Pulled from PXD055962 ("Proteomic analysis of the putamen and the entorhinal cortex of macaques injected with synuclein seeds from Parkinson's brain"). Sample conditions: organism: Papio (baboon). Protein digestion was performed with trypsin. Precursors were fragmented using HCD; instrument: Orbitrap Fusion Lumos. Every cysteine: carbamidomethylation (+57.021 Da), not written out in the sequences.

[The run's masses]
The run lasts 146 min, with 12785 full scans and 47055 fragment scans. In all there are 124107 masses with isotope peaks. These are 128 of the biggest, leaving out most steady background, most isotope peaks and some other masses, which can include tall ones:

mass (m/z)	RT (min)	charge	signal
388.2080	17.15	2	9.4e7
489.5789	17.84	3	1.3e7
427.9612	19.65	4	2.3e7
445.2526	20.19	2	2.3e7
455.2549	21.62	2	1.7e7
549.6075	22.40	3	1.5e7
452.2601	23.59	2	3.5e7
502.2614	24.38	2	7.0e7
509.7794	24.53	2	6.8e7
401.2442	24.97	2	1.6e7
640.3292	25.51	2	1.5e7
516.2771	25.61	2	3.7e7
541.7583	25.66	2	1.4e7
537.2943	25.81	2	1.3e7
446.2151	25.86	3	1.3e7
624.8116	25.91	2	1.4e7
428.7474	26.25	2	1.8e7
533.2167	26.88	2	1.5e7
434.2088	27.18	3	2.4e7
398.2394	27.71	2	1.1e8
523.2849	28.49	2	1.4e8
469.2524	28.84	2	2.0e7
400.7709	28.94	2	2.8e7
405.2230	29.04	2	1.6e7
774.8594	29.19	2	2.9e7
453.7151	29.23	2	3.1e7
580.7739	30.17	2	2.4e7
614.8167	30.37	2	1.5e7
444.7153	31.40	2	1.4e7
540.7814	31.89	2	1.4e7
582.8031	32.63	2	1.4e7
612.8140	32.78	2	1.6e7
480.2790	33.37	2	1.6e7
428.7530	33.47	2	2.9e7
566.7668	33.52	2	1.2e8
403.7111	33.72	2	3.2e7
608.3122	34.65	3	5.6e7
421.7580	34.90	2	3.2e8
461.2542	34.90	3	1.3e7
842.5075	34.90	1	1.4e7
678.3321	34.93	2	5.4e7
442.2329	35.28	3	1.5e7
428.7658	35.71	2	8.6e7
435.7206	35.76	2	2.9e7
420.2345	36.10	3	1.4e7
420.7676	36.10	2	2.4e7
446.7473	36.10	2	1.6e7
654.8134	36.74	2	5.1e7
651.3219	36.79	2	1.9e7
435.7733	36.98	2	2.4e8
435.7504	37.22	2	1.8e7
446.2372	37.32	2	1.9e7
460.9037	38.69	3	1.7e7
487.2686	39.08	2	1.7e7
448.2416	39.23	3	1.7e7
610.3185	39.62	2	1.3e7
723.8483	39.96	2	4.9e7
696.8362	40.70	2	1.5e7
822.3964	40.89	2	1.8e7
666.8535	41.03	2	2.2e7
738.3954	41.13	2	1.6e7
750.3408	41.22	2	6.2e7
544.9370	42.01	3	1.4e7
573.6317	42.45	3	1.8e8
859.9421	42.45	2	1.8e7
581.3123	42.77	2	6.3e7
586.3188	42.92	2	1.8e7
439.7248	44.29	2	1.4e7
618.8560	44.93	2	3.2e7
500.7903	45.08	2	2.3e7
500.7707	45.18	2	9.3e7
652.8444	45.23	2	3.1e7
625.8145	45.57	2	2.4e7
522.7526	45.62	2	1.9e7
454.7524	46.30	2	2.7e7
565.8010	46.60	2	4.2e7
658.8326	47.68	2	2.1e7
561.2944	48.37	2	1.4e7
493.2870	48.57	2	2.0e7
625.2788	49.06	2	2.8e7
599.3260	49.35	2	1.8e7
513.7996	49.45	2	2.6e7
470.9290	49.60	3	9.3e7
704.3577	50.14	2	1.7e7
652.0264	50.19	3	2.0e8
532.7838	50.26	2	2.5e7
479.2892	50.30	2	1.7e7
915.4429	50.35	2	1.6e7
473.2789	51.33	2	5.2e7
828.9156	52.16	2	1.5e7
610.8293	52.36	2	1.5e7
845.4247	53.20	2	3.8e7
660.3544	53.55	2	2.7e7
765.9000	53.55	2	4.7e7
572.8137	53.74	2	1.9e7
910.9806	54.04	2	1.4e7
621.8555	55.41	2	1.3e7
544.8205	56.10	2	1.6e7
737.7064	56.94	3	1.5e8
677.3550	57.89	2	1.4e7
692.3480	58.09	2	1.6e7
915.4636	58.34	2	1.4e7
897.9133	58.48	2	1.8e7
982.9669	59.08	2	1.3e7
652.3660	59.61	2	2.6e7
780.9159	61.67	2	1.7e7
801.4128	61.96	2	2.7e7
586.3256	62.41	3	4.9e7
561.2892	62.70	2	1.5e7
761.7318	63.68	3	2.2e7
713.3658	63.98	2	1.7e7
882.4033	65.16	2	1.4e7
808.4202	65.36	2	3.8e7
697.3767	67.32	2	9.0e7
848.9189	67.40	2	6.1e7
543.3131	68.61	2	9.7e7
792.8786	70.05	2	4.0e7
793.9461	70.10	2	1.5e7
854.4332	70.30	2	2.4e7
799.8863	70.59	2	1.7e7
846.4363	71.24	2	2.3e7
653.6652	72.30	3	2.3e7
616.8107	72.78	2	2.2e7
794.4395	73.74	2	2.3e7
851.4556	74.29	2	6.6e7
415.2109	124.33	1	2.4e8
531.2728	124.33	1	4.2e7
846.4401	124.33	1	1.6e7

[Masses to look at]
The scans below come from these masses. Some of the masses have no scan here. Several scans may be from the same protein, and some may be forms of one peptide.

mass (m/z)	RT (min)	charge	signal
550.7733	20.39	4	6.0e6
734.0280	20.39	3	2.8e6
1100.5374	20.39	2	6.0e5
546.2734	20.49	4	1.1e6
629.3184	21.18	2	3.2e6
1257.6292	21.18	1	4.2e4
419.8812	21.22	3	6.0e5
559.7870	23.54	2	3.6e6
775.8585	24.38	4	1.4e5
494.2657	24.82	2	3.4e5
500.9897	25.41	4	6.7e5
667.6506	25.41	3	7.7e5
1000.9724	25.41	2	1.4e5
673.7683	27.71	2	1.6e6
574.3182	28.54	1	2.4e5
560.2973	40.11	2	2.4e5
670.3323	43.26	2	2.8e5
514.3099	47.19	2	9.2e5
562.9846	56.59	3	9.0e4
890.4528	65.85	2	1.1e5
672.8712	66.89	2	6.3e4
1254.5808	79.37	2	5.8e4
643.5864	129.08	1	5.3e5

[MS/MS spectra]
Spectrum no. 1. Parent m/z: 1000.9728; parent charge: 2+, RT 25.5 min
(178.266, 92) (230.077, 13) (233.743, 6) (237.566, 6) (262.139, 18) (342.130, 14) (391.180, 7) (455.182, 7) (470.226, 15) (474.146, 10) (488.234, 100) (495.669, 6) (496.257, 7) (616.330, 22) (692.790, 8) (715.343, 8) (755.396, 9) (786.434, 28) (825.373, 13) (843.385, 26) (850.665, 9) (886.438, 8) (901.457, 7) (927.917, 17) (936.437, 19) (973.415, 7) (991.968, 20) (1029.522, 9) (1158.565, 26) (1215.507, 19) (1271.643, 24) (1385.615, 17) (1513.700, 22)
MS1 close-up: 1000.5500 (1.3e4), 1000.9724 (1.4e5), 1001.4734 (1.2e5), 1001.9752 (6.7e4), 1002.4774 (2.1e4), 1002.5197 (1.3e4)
Peaks accounted for:
  262.139 y2
  391.180 y3
  488.234 y4
  616.330 y5
  786.434 y7
  901.457 y8
  1029.522 y9
  1158.565 y10
  1271.643 y11
  886.438 y15^2
  230.077 b2
  474.146 b4
  843.385 b7
  1215.507 b10
  1385.615 b12
  1513.700 b13
  927.917 b16^2
  470.226 y4-18
  755.396 y13-18^2
  825.373 b7-18
  991.968 precursor-18^2
  342.130 int. PED
Call: NDEDQKIEQDGIKPEDK
Conf.: almost certain, 99%
Protein: Neuromodulin (GAP43, A0A8I5N5I7, Papio anubis)

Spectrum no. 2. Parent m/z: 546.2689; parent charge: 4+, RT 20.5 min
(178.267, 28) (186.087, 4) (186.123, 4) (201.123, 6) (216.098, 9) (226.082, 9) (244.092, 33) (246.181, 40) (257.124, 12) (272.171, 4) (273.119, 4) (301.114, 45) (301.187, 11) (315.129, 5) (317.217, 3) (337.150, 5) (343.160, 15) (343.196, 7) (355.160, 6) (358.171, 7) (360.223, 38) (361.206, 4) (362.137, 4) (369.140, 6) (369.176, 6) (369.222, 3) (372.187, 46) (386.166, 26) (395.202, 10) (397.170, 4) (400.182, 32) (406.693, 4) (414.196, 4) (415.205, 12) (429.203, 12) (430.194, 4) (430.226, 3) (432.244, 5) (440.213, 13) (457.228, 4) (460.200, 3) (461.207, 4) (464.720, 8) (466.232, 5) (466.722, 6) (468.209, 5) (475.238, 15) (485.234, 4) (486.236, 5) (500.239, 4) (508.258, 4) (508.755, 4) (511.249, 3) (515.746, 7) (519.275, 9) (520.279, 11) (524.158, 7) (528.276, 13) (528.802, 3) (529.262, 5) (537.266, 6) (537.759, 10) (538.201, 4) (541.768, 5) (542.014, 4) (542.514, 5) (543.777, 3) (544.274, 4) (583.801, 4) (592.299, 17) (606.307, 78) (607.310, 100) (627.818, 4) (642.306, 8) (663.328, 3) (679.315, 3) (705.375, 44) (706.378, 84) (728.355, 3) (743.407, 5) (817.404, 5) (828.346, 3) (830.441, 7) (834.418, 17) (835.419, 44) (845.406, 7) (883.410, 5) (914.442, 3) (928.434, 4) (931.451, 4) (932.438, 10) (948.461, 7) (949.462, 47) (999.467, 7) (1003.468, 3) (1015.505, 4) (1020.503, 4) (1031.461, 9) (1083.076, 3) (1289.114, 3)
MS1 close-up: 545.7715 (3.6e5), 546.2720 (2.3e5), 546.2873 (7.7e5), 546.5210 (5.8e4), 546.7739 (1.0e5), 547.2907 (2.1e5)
Peaks accounted for:
  301.187 y3
  430.226 y4
  642.306 y6
  1015.505 y10
  508.258 y10^2
  543.777 y11^2
  592.299 y12^2
  395.202 y12^3
  627.818 y13^2
  186.123 b2
  372.187 b4
  728.355 b8
  429.203 b9^2
  928.434 b10
  464.720 b10^2
  999.467 b11
  500.239 b11^2
  679.315 b22^3
  355.160 b4-17
  932.438 b20-18^2
  541.768 precursor-18^4
  542.014 precursor-17^4
  508.755 y10^2 isotope
  544.274 y11^2 isotope
Call: KGEGT[-18.0106]TATEAAPATGSKPDEPGK
Conf.: less likely, 20%
Other possibilities: KGEGTT[-18.0106]ATEAAPATGSKPDEPGK [less likely, 20%]; KGEGTTAT[-18.0106]EAAPATGSKPDEPGK [less likely, 20%]; KGEGTTATE[-18.0106]AAPATGSKPDEPGK [less likely, 15%]
Protein: Neuromodulin (GAP43, A0A8I5N5I7, Papio anubis), if the peptide is right

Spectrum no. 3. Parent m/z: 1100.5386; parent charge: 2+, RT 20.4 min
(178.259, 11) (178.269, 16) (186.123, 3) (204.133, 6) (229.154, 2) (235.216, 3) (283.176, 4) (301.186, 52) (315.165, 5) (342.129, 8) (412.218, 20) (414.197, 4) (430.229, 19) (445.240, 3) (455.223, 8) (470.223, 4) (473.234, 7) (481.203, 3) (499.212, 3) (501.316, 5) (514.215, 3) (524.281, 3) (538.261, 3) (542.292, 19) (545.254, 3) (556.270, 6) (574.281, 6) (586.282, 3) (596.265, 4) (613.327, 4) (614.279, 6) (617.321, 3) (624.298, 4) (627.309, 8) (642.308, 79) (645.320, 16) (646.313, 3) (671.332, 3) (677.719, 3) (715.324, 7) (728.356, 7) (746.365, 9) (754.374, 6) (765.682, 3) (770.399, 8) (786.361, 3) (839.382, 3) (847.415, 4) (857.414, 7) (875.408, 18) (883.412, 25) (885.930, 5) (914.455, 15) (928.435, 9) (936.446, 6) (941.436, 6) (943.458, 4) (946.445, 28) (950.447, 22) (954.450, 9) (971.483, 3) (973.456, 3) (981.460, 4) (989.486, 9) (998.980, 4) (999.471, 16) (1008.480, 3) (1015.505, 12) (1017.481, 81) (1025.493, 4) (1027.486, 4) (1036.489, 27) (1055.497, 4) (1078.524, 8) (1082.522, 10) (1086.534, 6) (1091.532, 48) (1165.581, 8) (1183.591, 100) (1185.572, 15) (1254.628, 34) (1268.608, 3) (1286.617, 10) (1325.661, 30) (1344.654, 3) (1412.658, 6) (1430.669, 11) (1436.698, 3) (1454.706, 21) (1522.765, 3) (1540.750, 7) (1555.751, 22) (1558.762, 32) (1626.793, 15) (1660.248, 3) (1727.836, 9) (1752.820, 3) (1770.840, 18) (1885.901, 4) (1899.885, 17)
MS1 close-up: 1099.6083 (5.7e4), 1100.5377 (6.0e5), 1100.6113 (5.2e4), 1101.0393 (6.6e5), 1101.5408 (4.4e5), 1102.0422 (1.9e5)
Peaks accounted for:
  204.133 y2
  301.186 y3
  430.229 y4
  545.254 y5
  642.308 y6
  770.399 y7
  914.455 y9
  1015.505 y10
  1086.534 y11
  1183.591 y12
  1254.628 y13
  1325.661 y14
  1454.706 y15
  1555.751 y16
  1626.793 y17
  1727.836 y18
  1885.901 y20
  943.458 y20^2
  1036.489 y22^2
  186.123 b2
  315.165 b3
  473.234 b5
  574.281 b6
  645.320 b7
  746.365 b8
  875.408 b9
  946.445 b10
  1017.481 b11
  1185.572 b13
  1286.617 b14
  1430.669 b16
  1558.762 b17
  1770.840 b19
  885.930 b19^2
  1899.885 b20
  950.447 b20^2
  998.980 b21^2
  1027.486 b22^2
  283.176 y3-18
  412.218 y4-18
  624.298 y6-18
  1165.581 y12-18
  1436.698 y15-18
  455.223 b5-18
  556.270 b6-18
  627.309 b7-18
  728.356 b8-18
  928.435 b10-18
  999.471 b11-18
  1268.608 b14-18
  1412.658 b16-18
  1540.750 b17-18
  1752.820 b19-18
  941.436 b20-18^2
  445.240 a5
  617.321 a7
  847.415 a9
  989.486 a11
  1091.532 precursor-18^2
  342.129 int. PDE
  414.197 int. PATGS
  470.223 int. KPDE
  542.292 int. PATGSK
Call: KGEGTTATEAAPATGSKPDEPGK
Conf.: almost certain, 99%
Protein: Neuromodulin (GAP43, A0A8I5N5I7, Papio anubis)

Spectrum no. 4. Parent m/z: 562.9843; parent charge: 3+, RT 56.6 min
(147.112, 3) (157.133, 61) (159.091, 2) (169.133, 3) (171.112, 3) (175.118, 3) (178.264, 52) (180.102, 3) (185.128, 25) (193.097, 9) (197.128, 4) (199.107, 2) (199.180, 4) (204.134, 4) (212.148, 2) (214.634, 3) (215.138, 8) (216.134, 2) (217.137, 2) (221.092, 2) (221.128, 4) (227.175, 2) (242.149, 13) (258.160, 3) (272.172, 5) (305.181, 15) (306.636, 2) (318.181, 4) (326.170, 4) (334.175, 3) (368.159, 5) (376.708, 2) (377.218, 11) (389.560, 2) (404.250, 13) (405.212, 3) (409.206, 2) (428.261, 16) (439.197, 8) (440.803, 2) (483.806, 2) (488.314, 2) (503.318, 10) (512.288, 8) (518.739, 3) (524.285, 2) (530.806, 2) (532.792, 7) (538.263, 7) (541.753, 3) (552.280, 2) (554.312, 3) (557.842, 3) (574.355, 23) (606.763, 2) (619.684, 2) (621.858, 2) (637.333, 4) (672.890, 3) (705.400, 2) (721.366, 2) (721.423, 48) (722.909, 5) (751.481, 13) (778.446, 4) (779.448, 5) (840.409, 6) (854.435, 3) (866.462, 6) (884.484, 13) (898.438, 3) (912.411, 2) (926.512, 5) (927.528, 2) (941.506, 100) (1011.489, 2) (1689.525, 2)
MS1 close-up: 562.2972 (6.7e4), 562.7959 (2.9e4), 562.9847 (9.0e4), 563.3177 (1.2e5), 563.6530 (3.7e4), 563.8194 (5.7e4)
Peaks accounted for:
  175.118 y1
  428.261 y4
  214.634 y4^2
  751.481 y7
  483.806 y9^2
  621.858 y11^2
  722.909 y13^2
  779.448 y14^2
  326.170 b3-18
  215.138 a2
Call: ELTTEFSKPLLPVGR
Conf.: highly likely, 90%
Protein: Eukaryotic translation initiation factor 4 gamma 3 (EIF4G3, A0A096NFH3, Papio anubis)
Another precursor seems to contribute: ALGYFAVVTGK, 2+, precursor 563.32. Ions: y1 147.112, b2 185.128, y2 204.134, b3 242.149, y3 305.181, y4 404.250, b4 405.212, y5 503.318, b5 552.280, y6 574.355, y7 721.423, y8 884.484, y9 941.506

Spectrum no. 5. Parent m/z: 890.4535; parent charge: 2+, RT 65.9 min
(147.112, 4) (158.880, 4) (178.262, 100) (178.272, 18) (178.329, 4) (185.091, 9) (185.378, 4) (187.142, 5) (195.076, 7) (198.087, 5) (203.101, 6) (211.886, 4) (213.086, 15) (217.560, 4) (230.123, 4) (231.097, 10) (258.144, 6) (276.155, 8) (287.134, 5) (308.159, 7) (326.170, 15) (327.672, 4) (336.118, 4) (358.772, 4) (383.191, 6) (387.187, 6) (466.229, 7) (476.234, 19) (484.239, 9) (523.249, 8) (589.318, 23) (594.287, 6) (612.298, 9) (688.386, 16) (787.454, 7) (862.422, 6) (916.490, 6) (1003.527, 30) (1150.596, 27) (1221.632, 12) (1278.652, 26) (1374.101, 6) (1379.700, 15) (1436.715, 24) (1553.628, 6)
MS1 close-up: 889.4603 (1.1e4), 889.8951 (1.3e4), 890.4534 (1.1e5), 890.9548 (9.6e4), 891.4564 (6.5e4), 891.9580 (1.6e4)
Peaks accounted for:
  147.112 y1
  276.155 y2
  476.234 y4
  589.318 y5
  688.386 y6
  787.454 y7
  916.490 y8
  1003.527 y9
  1150.596 y10
  1221.632 y11
  1278.652 y12
  1379.700 y13
  1436.715 y14
  231.097 b2
  258.144 y2-18
  387.187 y3-18
  213.086 b2-18
  326.170 b3-18
  383.191 b4-18
  484.239 b5-18
  612.298 b7-18
  203.101 a2
  287.134 int. GTGA
Call: ETLGTGAFSEVVLAEEK
Conf.: almost certain, 99%
Protein: calcium/calmodulin-dependent protein kinase (CAMK1D, A0A096P3F8, Papio anubis)

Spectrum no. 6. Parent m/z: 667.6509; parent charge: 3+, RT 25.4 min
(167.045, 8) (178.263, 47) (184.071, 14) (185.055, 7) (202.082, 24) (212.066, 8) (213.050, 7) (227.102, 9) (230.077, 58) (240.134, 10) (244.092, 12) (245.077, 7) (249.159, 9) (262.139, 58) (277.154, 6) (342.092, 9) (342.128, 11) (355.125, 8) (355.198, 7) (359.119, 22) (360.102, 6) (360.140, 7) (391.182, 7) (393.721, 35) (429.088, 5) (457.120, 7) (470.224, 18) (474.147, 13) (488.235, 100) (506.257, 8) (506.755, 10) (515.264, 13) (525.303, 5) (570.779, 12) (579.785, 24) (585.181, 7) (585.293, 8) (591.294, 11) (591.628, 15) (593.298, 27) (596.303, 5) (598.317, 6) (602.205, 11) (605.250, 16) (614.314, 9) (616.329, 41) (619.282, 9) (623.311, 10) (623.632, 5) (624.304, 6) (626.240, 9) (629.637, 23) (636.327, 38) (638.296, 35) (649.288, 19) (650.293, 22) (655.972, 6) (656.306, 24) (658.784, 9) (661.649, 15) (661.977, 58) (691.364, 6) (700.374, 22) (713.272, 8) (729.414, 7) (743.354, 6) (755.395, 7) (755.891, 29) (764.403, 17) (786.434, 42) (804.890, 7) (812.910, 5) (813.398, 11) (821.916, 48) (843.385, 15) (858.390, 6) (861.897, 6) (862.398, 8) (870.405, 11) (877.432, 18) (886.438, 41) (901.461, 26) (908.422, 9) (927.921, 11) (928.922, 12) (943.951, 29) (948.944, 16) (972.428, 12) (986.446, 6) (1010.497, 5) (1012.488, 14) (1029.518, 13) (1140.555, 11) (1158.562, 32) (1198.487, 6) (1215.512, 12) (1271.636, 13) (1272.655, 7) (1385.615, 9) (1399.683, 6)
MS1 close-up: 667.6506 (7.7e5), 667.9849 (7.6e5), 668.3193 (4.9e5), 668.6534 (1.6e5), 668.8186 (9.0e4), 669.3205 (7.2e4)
The same neutral mass as scan 1, at another charge and at about the same time. Recurring here: scan 1's y4, y5, y7, y8, y9, y10, y11 and y15^2.
Peaks accounted for:
  262.139 y2
  391.182 y3
  488.235 y4
  616.329 y5
  729.414 y6
  786.434 y7
  393.721 y7^2
  901.461 y8
  1029.518 y9
  515.264 y9^2
  1158.562 y10
  579.785 y10^2
  1271.636 y11
  636.327 y11^2
  700.374 y12^2
  764.403 y13^2
  821.916 y14^2
  886.438 y15^2
  591.294 y15^3
  943.951 y16^2
  629.637 y16^3
  230.077 b2
  359.119 b3
  474.147 b4
  602.205 b5
  843.385 b7
  972.428 b8
  1215.512 b10
  1385.615 b12
  870.405 b15^2
  927.921 b16^2
  470.224 y4-18
  598.317 y5-18
  1012.488 y9-17
  506.257 y9-18^2
  506.755 y9-17^2
  1140.555 y10-18
  570.779 y10-18^2
  691.364 y12-18^2
  755.395 y13-18^2
  755.891 y13-17^2
  812.910 y14-18^2
  813.398 y14-17^2
  877.432 y15-18^2
  212.066 b2-18
  213.050 b2-17
  342.092 b3-17
  457.120 b4-17
  585.181 b5-17
  713.272 b6-17
  1198.487 b10-17
  861.897 b15-17^2
  202.082 a2
  661.649 precursor-18^3
  661.977 precursor-17^3
  227.102 int. PE
  244.092 int. DQ
  245.077 int. DE
  342.128 int. PED
  355.198 int. KPE
  360.102 int. DED
  591.628 y15^3 isotope
  862.398 b15-17^2 isotope
Call: NDEDQKIEQDGIKPEDK
Conf.: almost certain, 99%
Protein: Neuromodulin (GAP43, A0A8I5N5I7, Papio anubis)

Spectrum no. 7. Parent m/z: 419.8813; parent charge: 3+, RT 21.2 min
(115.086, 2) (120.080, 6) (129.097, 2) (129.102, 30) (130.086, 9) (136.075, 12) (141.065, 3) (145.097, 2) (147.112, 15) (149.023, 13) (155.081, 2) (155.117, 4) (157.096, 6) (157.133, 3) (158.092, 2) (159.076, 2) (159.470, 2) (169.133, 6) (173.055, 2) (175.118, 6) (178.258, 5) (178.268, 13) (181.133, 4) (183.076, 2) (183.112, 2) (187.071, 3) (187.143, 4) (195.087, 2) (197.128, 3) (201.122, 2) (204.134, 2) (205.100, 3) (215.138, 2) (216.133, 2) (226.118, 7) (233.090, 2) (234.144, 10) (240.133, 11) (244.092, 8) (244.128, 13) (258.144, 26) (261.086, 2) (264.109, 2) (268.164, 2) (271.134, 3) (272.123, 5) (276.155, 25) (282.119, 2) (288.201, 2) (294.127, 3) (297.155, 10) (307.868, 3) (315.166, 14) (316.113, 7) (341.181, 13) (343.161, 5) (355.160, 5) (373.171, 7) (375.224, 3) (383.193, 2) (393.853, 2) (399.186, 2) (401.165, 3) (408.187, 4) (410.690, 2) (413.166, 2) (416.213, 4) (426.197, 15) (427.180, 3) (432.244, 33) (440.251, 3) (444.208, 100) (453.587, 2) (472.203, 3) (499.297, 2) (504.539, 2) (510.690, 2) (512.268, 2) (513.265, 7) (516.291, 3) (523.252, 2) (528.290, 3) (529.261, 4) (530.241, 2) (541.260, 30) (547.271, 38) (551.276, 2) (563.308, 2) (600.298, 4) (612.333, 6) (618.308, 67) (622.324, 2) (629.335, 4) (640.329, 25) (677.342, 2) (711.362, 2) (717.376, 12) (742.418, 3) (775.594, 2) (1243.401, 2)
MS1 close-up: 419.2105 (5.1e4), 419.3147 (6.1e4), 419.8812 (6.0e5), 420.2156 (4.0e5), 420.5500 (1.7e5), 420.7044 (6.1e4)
Peaks accounted for:
  147.112 y1
  276.155 y2
  375.224 y3
  432.244 y4
  547.271 y5
  618.308 y6
  717.376 y7
  244.128 b2
  373.171 b3
  444.208 b4
  541.260 b5
  271.134 b5^2
  640.329 b6
  711.362 b7
  129.102 y1-18
  130.086 y1-17
  258.144 y2-18
  529.261 y5-18
  530.241 y5-17
  600.298 y6-18
  226.118 b2-18
  355.160 b3-18
  426.197 b4-18
  427.180 b4-17
  523.252 b5-18
  622.324 b6-18
  216.133 a2
  416.213 a4
  513.265 a5
  612.333 a6
  157.096 int. GV
  159.076 int. AD-28
  169.133 int. PV-28
  173.055 int. DG
  187.071 int. AD
  197.128 int. PV
  244.092 int. ADG
  268.164 int. APV
  272.123 int. DGV
  316.113 int. DEA
  343.161 int. VADG
  383.193 int. PVAD
  401.165 int. DGVE
  413.166 int. DEAP
Call: KDEAPVADGVEK
Conf.: almost certain, 99%
Protein: Neuromodulin (GAP43, A0A8I5N5I7, Papio anubis)

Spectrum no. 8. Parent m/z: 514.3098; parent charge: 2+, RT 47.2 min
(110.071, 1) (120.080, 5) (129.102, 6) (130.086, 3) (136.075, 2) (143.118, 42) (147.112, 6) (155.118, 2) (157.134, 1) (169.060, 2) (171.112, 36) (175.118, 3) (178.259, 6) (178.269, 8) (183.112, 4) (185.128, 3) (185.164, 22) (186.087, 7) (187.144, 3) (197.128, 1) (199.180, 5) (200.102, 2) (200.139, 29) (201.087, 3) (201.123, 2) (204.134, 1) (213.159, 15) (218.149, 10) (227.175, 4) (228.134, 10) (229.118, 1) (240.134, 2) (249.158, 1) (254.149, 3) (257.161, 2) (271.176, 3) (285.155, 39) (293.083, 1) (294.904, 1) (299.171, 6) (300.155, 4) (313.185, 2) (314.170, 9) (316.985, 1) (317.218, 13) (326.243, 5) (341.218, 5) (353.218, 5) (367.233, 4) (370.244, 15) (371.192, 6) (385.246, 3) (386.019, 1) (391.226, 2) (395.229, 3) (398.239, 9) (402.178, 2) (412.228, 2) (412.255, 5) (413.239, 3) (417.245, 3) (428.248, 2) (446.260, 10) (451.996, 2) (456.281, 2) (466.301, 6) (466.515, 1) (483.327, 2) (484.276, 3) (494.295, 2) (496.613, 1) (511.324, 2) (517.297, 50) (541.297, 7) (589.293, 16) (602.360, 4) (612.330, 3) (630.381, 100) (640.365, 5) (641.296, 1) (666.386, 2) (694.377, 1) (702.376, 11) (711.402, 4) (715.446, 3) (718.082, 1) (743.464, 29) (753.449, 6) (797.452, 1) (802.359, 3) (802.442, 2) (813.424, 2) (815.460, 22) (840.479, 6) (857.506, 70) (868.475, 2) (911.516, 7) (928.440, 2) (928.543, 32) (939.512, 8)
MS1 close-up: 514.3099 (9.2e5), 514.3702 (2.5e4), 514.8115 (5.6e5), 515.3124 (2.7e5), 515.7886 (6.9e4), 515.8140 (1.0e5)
Peaks accounted for:
  147.112 y1
  218.149 y2
  317.218 y3
  446.260 y4
  517.297 y5
  630.381 y6
  743.464 y7
  857.506 y8
  928.543 y9
  171.112 b2
  285.155 b3
  398.239 b4
  511.324 b5
  711.402 b7
  129.102 y1-18
  130.086 y1-17
  200.139 y2-18
  201.123 y2-17
  428.248 y4-18
  840.479 y8-17
  911.516 y9-17
  494.295 b5-17
  694.377 b7-17
  143.118 a2
  257.161 a3
  370.244 a4
  483.327 a5
  157.134 int. IA-28
  185.128 int. IA
  186.087 int. AN
  199.180 int. II-28
  201.087 int. AE
  227.175 int. II
  228.134 int. NI
  229.118 int. EV
  299.171 int. ANI
  300.155 int. AEV
  314.170 int. IAE
  341.218 int. NII
  371.192 int. AEVA
  412.255 int. ANII
  413.239 int. IAEV
Call: VANIIAEVAK
Conf.: almost certain, 99%
Protein: Rap1 GTPase-GDP dissociation stimulator 1 (RAP1GDS1, A0A096N2B1, Papio anubis)

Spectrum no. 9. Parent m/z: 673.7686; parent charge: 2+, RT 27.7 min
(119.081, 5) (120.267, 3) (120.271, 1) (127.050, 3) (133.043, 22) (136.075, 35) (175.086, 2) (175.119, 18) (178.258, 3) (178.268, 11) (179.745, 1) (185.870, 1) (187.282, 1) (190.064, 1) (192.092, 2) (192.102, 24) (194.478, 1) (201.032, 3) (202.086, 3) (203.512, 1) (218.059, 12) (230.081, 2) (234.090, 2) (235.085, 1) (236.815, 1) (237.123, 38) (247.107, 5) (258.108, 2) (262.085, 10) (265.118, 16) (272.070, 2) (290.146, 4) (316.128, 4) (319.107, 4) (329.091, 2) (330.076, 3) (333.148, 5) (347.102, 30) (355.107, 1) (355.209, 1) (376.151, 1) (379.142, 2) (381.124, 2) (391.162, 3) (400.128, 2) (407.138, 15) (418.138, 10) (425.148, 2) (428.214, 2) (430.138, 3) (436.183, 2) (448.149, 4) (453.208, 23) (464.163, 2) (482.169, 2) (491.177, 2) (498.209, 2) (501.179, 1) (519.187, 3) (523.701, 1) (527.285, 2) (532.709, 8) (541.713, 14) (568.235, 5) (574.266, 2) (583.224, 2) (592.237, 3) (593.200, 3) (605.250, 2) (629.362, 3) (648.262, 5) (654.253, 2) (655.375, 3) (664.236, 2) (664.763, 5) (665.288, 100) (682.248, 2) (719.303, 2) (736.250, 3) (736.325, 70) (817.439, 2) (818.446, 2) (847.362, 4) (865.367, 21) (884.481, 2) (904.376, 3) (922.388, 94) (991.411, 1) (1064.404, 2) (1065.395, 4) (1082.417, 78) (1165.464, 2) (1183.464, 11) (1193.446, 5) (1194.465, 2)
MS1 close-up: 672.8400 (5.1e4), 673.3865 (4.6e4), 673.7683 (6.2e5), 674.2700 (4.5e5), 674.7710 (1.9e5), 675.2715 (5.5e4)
Peaks accounted for:
  175.119 y1
  290.146 y2
  453.208 y3
  568.235 y4
  665.288 y5
  333.148 y5^2
  736.325 y6
  865.367 y7
  922.388 y8
  1082.417 y9
  541.713 y9^2
  1183.464 y10
  592.237 y10^2
  265.118 b2
  425.148 b3
  482.169 b4
  682.248 b6
  436.183 y3-17
  648.262 y5-17
  719.303 y6-17
  847.362 y7-18
  904.376 y8-18
  1064.404 y9-18
  1065.395 y9-17
  532.709 y9-18^2
  1165.464 y10-18
  247.107 b2-18
  407.138 b3-18
  464.163 b4-18
  593.200 b5-18
  664.236 b6-18
  237.123 a2
  654.253 a6
  664.763 precursor-18^2
  190.064 int. CG-28
  218.059 int. CG
  234.090 int. TC-28
  258.108 int. GEA
  262.085 int. TC
  319.107 int. TCG
  329.091 int. CGE-18
  347.102 int. CGE
  376.151 int. PDY
  418.138 int. CGEA
  448.149 int. TCGE
  491.177 int. PDYD
  133.043 immonium C(cam)
  136.075 immonium Y
Call: YTCGEAPDYDR
Conf.: almost certain, 99%
Protein: Glutathione S-transferase (A0A096N2L3, Papio anubis)

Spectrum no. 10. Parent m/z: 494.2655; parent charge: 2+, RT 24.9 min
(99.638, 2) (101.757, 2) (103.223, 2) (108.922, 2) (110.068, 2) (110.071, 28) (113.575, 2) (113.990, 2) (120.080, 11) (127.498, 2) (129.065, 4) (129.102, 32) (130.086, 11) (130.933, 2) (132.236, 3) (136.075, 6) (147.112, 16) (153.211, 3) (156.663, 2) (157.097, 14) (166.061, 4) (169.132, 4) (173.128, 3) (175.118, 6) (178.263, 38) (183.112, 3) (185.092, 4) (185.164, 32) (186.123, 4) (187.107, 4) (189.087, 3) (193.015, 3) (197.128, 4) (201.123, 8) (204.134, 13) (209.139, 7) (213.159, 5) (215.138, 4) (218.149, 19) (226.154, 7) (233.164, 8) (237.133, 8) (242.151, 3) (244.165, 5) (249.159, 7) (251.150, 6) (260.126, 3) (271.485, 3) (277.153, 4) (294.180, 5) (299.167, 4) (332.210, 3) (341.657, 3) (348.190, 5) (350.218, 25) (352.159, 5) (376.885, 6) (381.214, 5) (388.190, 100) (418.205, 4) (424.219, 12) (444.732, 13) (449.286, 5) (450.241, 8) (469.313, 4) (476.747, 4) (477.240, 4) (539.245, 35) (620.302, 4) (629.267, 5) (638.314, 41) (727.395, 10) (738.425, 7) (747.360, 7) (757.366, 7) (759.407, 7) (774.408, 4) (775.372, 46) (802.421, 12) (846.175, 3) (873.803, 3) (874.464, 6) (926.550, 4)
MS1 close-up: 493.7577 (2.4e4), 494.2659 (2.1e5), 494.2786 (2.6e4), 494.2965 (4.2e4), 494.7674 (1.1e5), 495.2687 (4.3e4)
Peaks accounted for:
  147.112 y1
  204.134 y2
  424.219 y4
  539.245 y5
  638.314 y6
  775.372 y7
  388.190 y7^2
  444.732 y8^2
  213.159 b2
  350.218 b3
  449.286 b4
  129.102 y1-18
  130.086 y1-17
  186.123 y2-18
  187.107 y2-17
  332.210 b3-18
  185.164 a2
  209.139 int. HV-28
  237.133 int. HV
  251.150 int. IH
  352.159 int. HVN[+0.9840]
  110.071 immonium H
  136.075 immonium Y
Call: VIHVN[+0.9840]GYGK
Conf.: almost certain, 99%
Protein: Dihydrolipoyl dehydrogenase (DLD, A0A096NF79, Papio anubis)

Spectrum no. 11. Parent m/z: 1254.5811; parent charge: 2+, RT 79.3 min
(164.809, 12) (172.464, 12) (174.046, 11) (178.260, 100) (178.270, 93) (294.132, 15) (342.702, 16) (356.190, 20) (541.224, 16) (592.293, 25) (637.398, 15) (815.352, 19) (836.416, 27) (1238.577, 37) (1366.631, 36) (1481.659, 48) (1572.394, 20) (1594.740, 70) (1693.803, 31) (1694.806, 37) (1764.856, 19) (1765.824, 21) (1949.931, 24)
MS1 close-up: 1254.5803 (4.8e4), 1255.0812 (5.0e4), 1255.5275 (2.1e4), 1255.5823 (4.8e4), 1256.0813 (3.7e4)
Peaks accounted for: no ion series assigned
Call: no reliable match

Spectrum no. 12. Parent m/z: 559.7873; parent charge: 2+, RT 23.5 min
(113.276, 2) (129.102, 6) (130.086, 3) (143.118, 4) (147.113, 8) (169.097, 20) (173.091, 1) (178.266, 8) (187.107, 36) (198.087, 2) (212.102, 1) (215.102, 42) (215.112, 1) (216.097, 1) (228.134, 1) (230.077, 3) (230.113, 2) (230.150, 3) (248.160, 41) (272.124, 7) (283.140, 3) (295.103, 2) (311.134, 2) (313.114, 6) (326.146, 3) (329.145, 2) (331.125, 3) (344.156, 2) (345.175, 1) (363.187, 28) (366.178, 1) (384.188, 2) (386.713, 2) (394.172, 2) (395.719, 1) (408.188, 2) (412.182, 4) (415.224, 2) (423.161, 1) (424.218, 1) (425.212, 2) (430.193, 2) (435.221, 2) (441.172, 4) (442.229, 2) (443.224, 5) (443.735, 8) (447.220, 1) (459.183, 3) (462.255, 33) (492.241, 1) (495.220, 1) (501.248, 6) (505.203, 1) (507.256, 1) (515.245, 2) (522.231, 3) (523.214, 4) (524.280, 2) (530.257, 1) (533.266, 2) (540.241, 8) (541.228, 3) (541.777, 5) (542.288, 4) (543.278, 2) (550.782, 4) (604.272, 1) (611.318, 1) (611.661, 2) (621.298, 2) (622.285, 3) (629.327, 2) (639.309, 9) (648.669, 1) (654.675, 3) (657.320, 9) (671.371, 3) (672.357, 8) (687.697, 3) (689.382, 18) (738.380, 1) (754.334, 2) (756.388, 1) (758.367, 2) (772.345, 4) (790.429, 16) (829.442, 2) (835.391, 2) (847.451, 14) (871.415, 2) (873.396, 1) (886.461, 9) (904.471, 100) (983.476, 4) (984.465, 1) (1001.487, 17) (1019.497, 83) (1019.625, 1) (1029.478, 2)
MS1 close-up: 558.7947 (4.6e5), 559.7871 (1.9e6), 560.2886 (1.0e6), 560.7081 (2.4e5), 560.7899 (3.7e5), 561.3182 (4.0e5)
Peaks accounted for:
  147.113 y1
  248.160 y2
  363.187 y3
  462.255 y4
  689.382 y6
  790.429 y7
  395.719 y7^2
  847.451 y8
  904.471 y9
  1019.497 y10
  215.102 b2
  272.124 b3
  329.145 b4
  430.193 b5
  657.320 b7
  756.388 b8
  871.415 b9
  129.102 y1-18
  130.086 y1-17
  230.150 y2-18
  345.175 y3-18
  671.371 y6-18
  672.357 y6-17
  386.713 y7-18^2
  829.442 y8-18
  415.224 y8-18^2
  886.461 y9-18
  443.735 y9-18^2
  1001.487 y10-18
  501.248 y10-18^2
  311.134 b4-18
  412.182 b5-18
  540.241 b6-18
  541.228 b6-17
  639.309 b7-18
  738.380 b8-18
  187.107 a2
  629.327 a7
  550.782 precursor-18^2
  198.087 int. GGT-18
  212.102 int. TQ-18
  216.097 int. GGT
  228.134 int. QV
  230.077 int. DGG
  230.113 int. TQ
  331.125 int. DGGT
  344.156 int. GGTQ
  442.229 int. QVVD
Call: VDGGTQVVDTK
Conf.: almost certain, 99%
Protein: Dihydrolipoyl dehydrogenase (DLD, A0A096NF79, Papio anubis)

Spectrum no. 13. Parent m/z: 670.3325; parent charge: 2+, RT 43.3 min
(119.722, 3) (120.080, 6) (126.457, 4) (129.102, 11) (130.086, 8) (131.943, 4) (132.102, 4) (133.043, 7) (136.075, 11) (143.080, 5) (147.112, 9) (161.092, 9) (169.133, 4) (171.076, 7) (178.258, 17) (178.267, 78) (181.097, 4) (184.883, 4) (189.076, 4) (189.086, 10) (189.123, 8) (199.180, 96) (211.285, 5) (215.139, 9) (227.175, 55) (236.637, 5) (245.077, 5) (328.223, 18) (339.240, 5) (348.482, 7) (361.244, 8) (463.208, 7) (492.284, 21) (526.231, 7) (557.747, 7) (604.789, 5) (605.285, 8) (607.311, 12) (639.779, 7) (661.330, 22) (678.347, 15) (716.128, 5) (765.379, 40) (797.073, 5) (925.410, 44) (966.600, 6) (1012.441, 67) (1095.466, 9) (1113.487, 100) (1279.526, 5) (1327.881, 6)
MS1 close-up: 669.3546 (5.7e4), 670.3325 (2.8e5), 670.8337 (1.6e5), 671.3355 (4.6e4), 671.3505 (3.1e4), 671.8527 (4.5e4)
Peaks accounted for:
  147.112 y1
  361.244 y3
  492.284 y4
  607.311 y5
  678.347 y6
  765.379 y7
  925.410 y8
  463.208 y8^2
  1012.441 y9
  1113.487 y10
  227.175 b2
  328.223 b3
  129.102 y1-18
  130.086 y1-17
  604.789 y11-18^2
  199.180 a2
  661.330 precursor-18^2
  161.092 int. TS-28
  171.076 int. TS-18
  189.086 int. TS
  215.139 int. LT
  133.043 immonium C(cam)
Call: LLTSCSADMTIK
Conf.: almost certain, 99%
Protein: Platelet-activating factor acetylhydrolase IB subunit alpha (PAFAH1B1, A0A096P2D3, Papio anubis)

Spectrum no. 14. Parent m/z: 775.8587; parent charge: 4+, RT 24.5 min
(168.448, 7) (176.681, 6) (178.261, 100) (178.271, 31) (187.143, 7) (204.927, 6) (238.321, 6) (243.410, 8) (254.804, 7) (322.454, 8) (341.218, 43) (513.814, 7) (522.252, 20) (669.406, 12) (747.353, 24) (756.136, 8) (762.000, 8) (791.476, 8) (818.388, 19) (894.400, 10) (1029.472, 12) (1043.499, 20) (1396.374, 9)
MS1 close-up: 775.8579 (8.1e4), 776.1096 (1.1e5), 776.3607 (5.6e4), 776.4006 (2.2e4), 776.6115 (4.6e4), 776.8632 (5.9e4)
Peaks accounted for:
  747.353 y7
  818.388 y8
  1043.499 y10
  522.252 y10^2
  894.400 b18^2
  1029.472 b21^2
Call: AGETPSEEKKGEGDAATEQAAPQAPASSEEK
Conf.: about even, 60%
Protein: Neuromodulin (GAP43, A0A8I5N5I7, Papio anubis), if the peptide is right

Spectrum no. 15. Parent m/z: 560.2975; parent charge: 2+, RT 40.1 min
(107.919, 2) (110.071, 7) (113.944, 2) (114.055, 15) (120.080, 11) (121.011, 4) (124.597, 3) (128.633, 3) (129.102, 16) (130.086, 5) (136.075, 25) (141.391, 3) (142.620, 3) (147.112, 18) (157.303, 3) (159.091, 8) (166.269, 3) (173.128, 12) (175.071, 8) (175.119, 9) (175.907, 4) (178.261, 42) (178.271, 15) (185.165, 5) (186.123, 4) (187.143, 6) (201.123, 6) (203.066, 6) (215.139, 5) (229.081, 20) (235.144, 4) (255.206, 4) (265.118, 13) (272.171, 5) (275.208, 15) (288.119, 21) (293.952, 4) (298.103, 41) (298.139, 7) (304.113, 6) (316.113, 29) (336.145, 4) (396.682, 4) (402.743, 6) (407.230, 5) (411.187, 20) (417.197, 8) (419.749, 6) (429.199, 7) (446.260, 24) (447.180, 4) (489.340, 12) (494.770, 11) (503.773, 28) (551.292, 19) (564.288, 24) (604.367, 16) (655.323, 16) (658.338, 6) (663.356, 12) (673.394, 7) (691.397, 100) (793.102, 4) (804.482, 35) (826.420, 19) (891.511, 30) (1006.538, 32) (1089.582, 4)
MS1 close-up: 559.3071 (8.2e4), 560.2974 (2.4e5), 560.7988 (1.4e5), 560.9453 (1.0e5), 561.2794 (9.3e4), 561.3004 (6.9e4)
Peaks accounted for:
  147.112 y1
  275.208 y2
  489.340 y4
  604.367 y5
  691.397 y6
  804.482 y7
  402.743 y7^2
  891.511 y8
  446.260 y8^2
  1006.538 y9
  503.773 y9^2
  114.055 b1
  229.081 b2
  316.113 b3
  429.199 b4
  129.102 y1-18
  130.086 y1-17
  494.770 y9-18^2
  298.103 b3-18
  411.187 b4-18
  288.119 a3
  551.292 precursor-18^2
  173.128 int. SL-28
  175.071 int. DS-28
  187.143 int. TL-28
  201.123 int. SL
  203.066 int. DS
  215.139 int. TL
  304.113 int. SDT
  417.197 int. LSDT
Call: [+42.0106]-ADSLSDTLKK
Conf.: almost certain, 99%
Protein: a variant or close relative of Rap1 GTPase-GDP dissociation stimulator 1 (RAP1GDS1, A0A096N2B1, Papio anubis)

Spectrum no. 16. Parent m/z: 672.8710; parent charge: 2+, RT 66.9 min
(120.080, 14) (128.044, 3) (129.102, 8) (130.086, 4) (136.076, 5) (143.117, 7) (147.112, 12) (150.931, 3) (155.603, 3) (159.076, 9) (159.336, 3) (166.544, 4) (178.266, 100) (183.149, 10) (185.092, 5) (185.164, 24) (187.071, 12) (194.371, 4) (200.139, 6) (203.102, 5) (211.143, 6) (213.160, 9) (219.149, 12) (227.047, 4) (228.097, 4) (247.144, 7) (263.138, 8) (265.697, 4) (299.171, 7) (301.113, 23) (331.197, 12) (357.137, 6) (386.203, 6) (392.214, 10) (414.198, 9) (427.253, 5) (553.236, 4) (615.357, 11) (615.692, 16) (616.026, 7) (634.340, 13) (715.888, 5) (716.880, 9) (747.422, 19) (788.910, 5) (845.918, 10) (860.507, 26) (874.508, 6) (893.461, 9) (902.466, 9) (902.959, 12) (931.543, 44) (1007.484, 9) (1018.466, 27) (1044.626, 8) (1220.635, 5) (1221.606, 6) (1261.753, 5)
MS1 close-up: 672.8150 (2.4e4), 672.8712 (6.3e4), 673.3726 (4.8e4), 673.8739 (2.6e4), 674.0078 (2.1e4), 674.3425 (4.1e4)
Peaks accounted for:
  147.112 y1
  392.214 y4
  634.340 y6
  747.422 y7
  860.507 y8
  931.543 y9
  1044.626 y10
  615.357 y12^2
  187.071 b2
  301.113 b3
  414.198 b4
  129.102 y1-18
  130.086 y1-17
  159.076 a2
  386.203 a4
  299.171 int. ANI
  427.253 int. ALLE
Call: DANIALLELSASK
Conf.: almost certain, 99%
Protein: ELKS/RAB6-interacting/CAST family member 2 (ERC2, A0A096N117, Papio anubis)

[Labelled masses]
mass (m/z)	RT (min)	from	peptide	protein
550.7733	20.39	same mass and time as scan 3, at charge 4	KGEGTTATEAAPATGSKPDEPGK	GAP43
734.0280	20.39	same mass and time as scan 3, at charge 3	KGEGTTATEAAPATGSKPDEPGK	GAP43
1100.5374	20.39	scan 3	KGEGTTATEAAPATGSKPDEPGK	GAP43
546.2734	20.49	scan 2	KGEGT[-18.0106]TATEAAPATGSKPDEPGK (only a guess)	GAP43, if the peptide is right
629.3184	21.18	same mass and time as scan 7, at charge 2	KDEAPVADGVEK	GAP43
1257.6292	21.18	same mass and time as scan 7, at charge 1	KDEAPVADGVEK	GAP43
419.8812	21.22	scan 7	KDEAPVADGVEK	GAP43
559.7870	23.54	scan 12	VDGGTQVVDTK	DLD
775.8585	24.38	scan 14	AGETPSEEKKGEGDAATEQAAPQAPASSEEK (uncertain)	GAP43, if the peptide is right
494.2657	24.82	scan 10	VIHVN[+0.9840]GYGK	DLD
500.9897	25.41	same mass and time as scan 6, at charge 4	NDEDQKIEQDGIKPEDK	GAP43
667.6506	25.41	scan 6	NDEDQKIEQDGIKPEDK	GAP43
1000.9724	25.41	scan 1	NDEDQKIEQDGIKPEDK	GAP43
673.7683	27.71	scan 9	YTCGEAPDYDR	Glutathione S-transferase (A0A096N2L3)
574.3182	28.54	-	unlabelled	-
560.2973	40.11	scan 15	[+42.0106]-ADSLSDTLKK	a variant or close relative of RAP1GDS1
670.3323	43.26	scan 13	LLTSCSADMTIK	PAFAH1B1
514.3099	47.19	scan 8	VANIIAEVAK	RAP1GDS1
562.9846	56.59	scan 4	ELTTEFSKPLLPVGR	EIF4G3
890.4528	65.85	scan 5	ETLGTGAFSEVVLAEEK	CAMK1D
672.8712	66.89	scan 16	DANIALLELSASK	ERC2
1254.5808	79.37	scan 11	unlabelled	-
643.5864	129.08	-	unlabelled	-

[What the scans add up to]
- Scans 1, 3, 6 and 7: 3 peptides of Neuromodulin (GAP43, A0A8I5N5I7, Papio anubis). These scans cover residues 49-65 and 104-138 of its 273 residues. Scans 2 and 14 may belong here too.
- Scans 8 and 15: 2 peptides of Rap1 GTPase-GDP dissociation stimulator 1 (RAP1GDS1, A0A096N2B1, Papio anubis) or of its close relatives.
- Scans 10 and 12: 2 peptides of Dihydrolipoyl dehydrogenase (DLD, A0A096NF79, Papio anubis). These scans cover residues 147-155 and 167-177 of its 509 residues.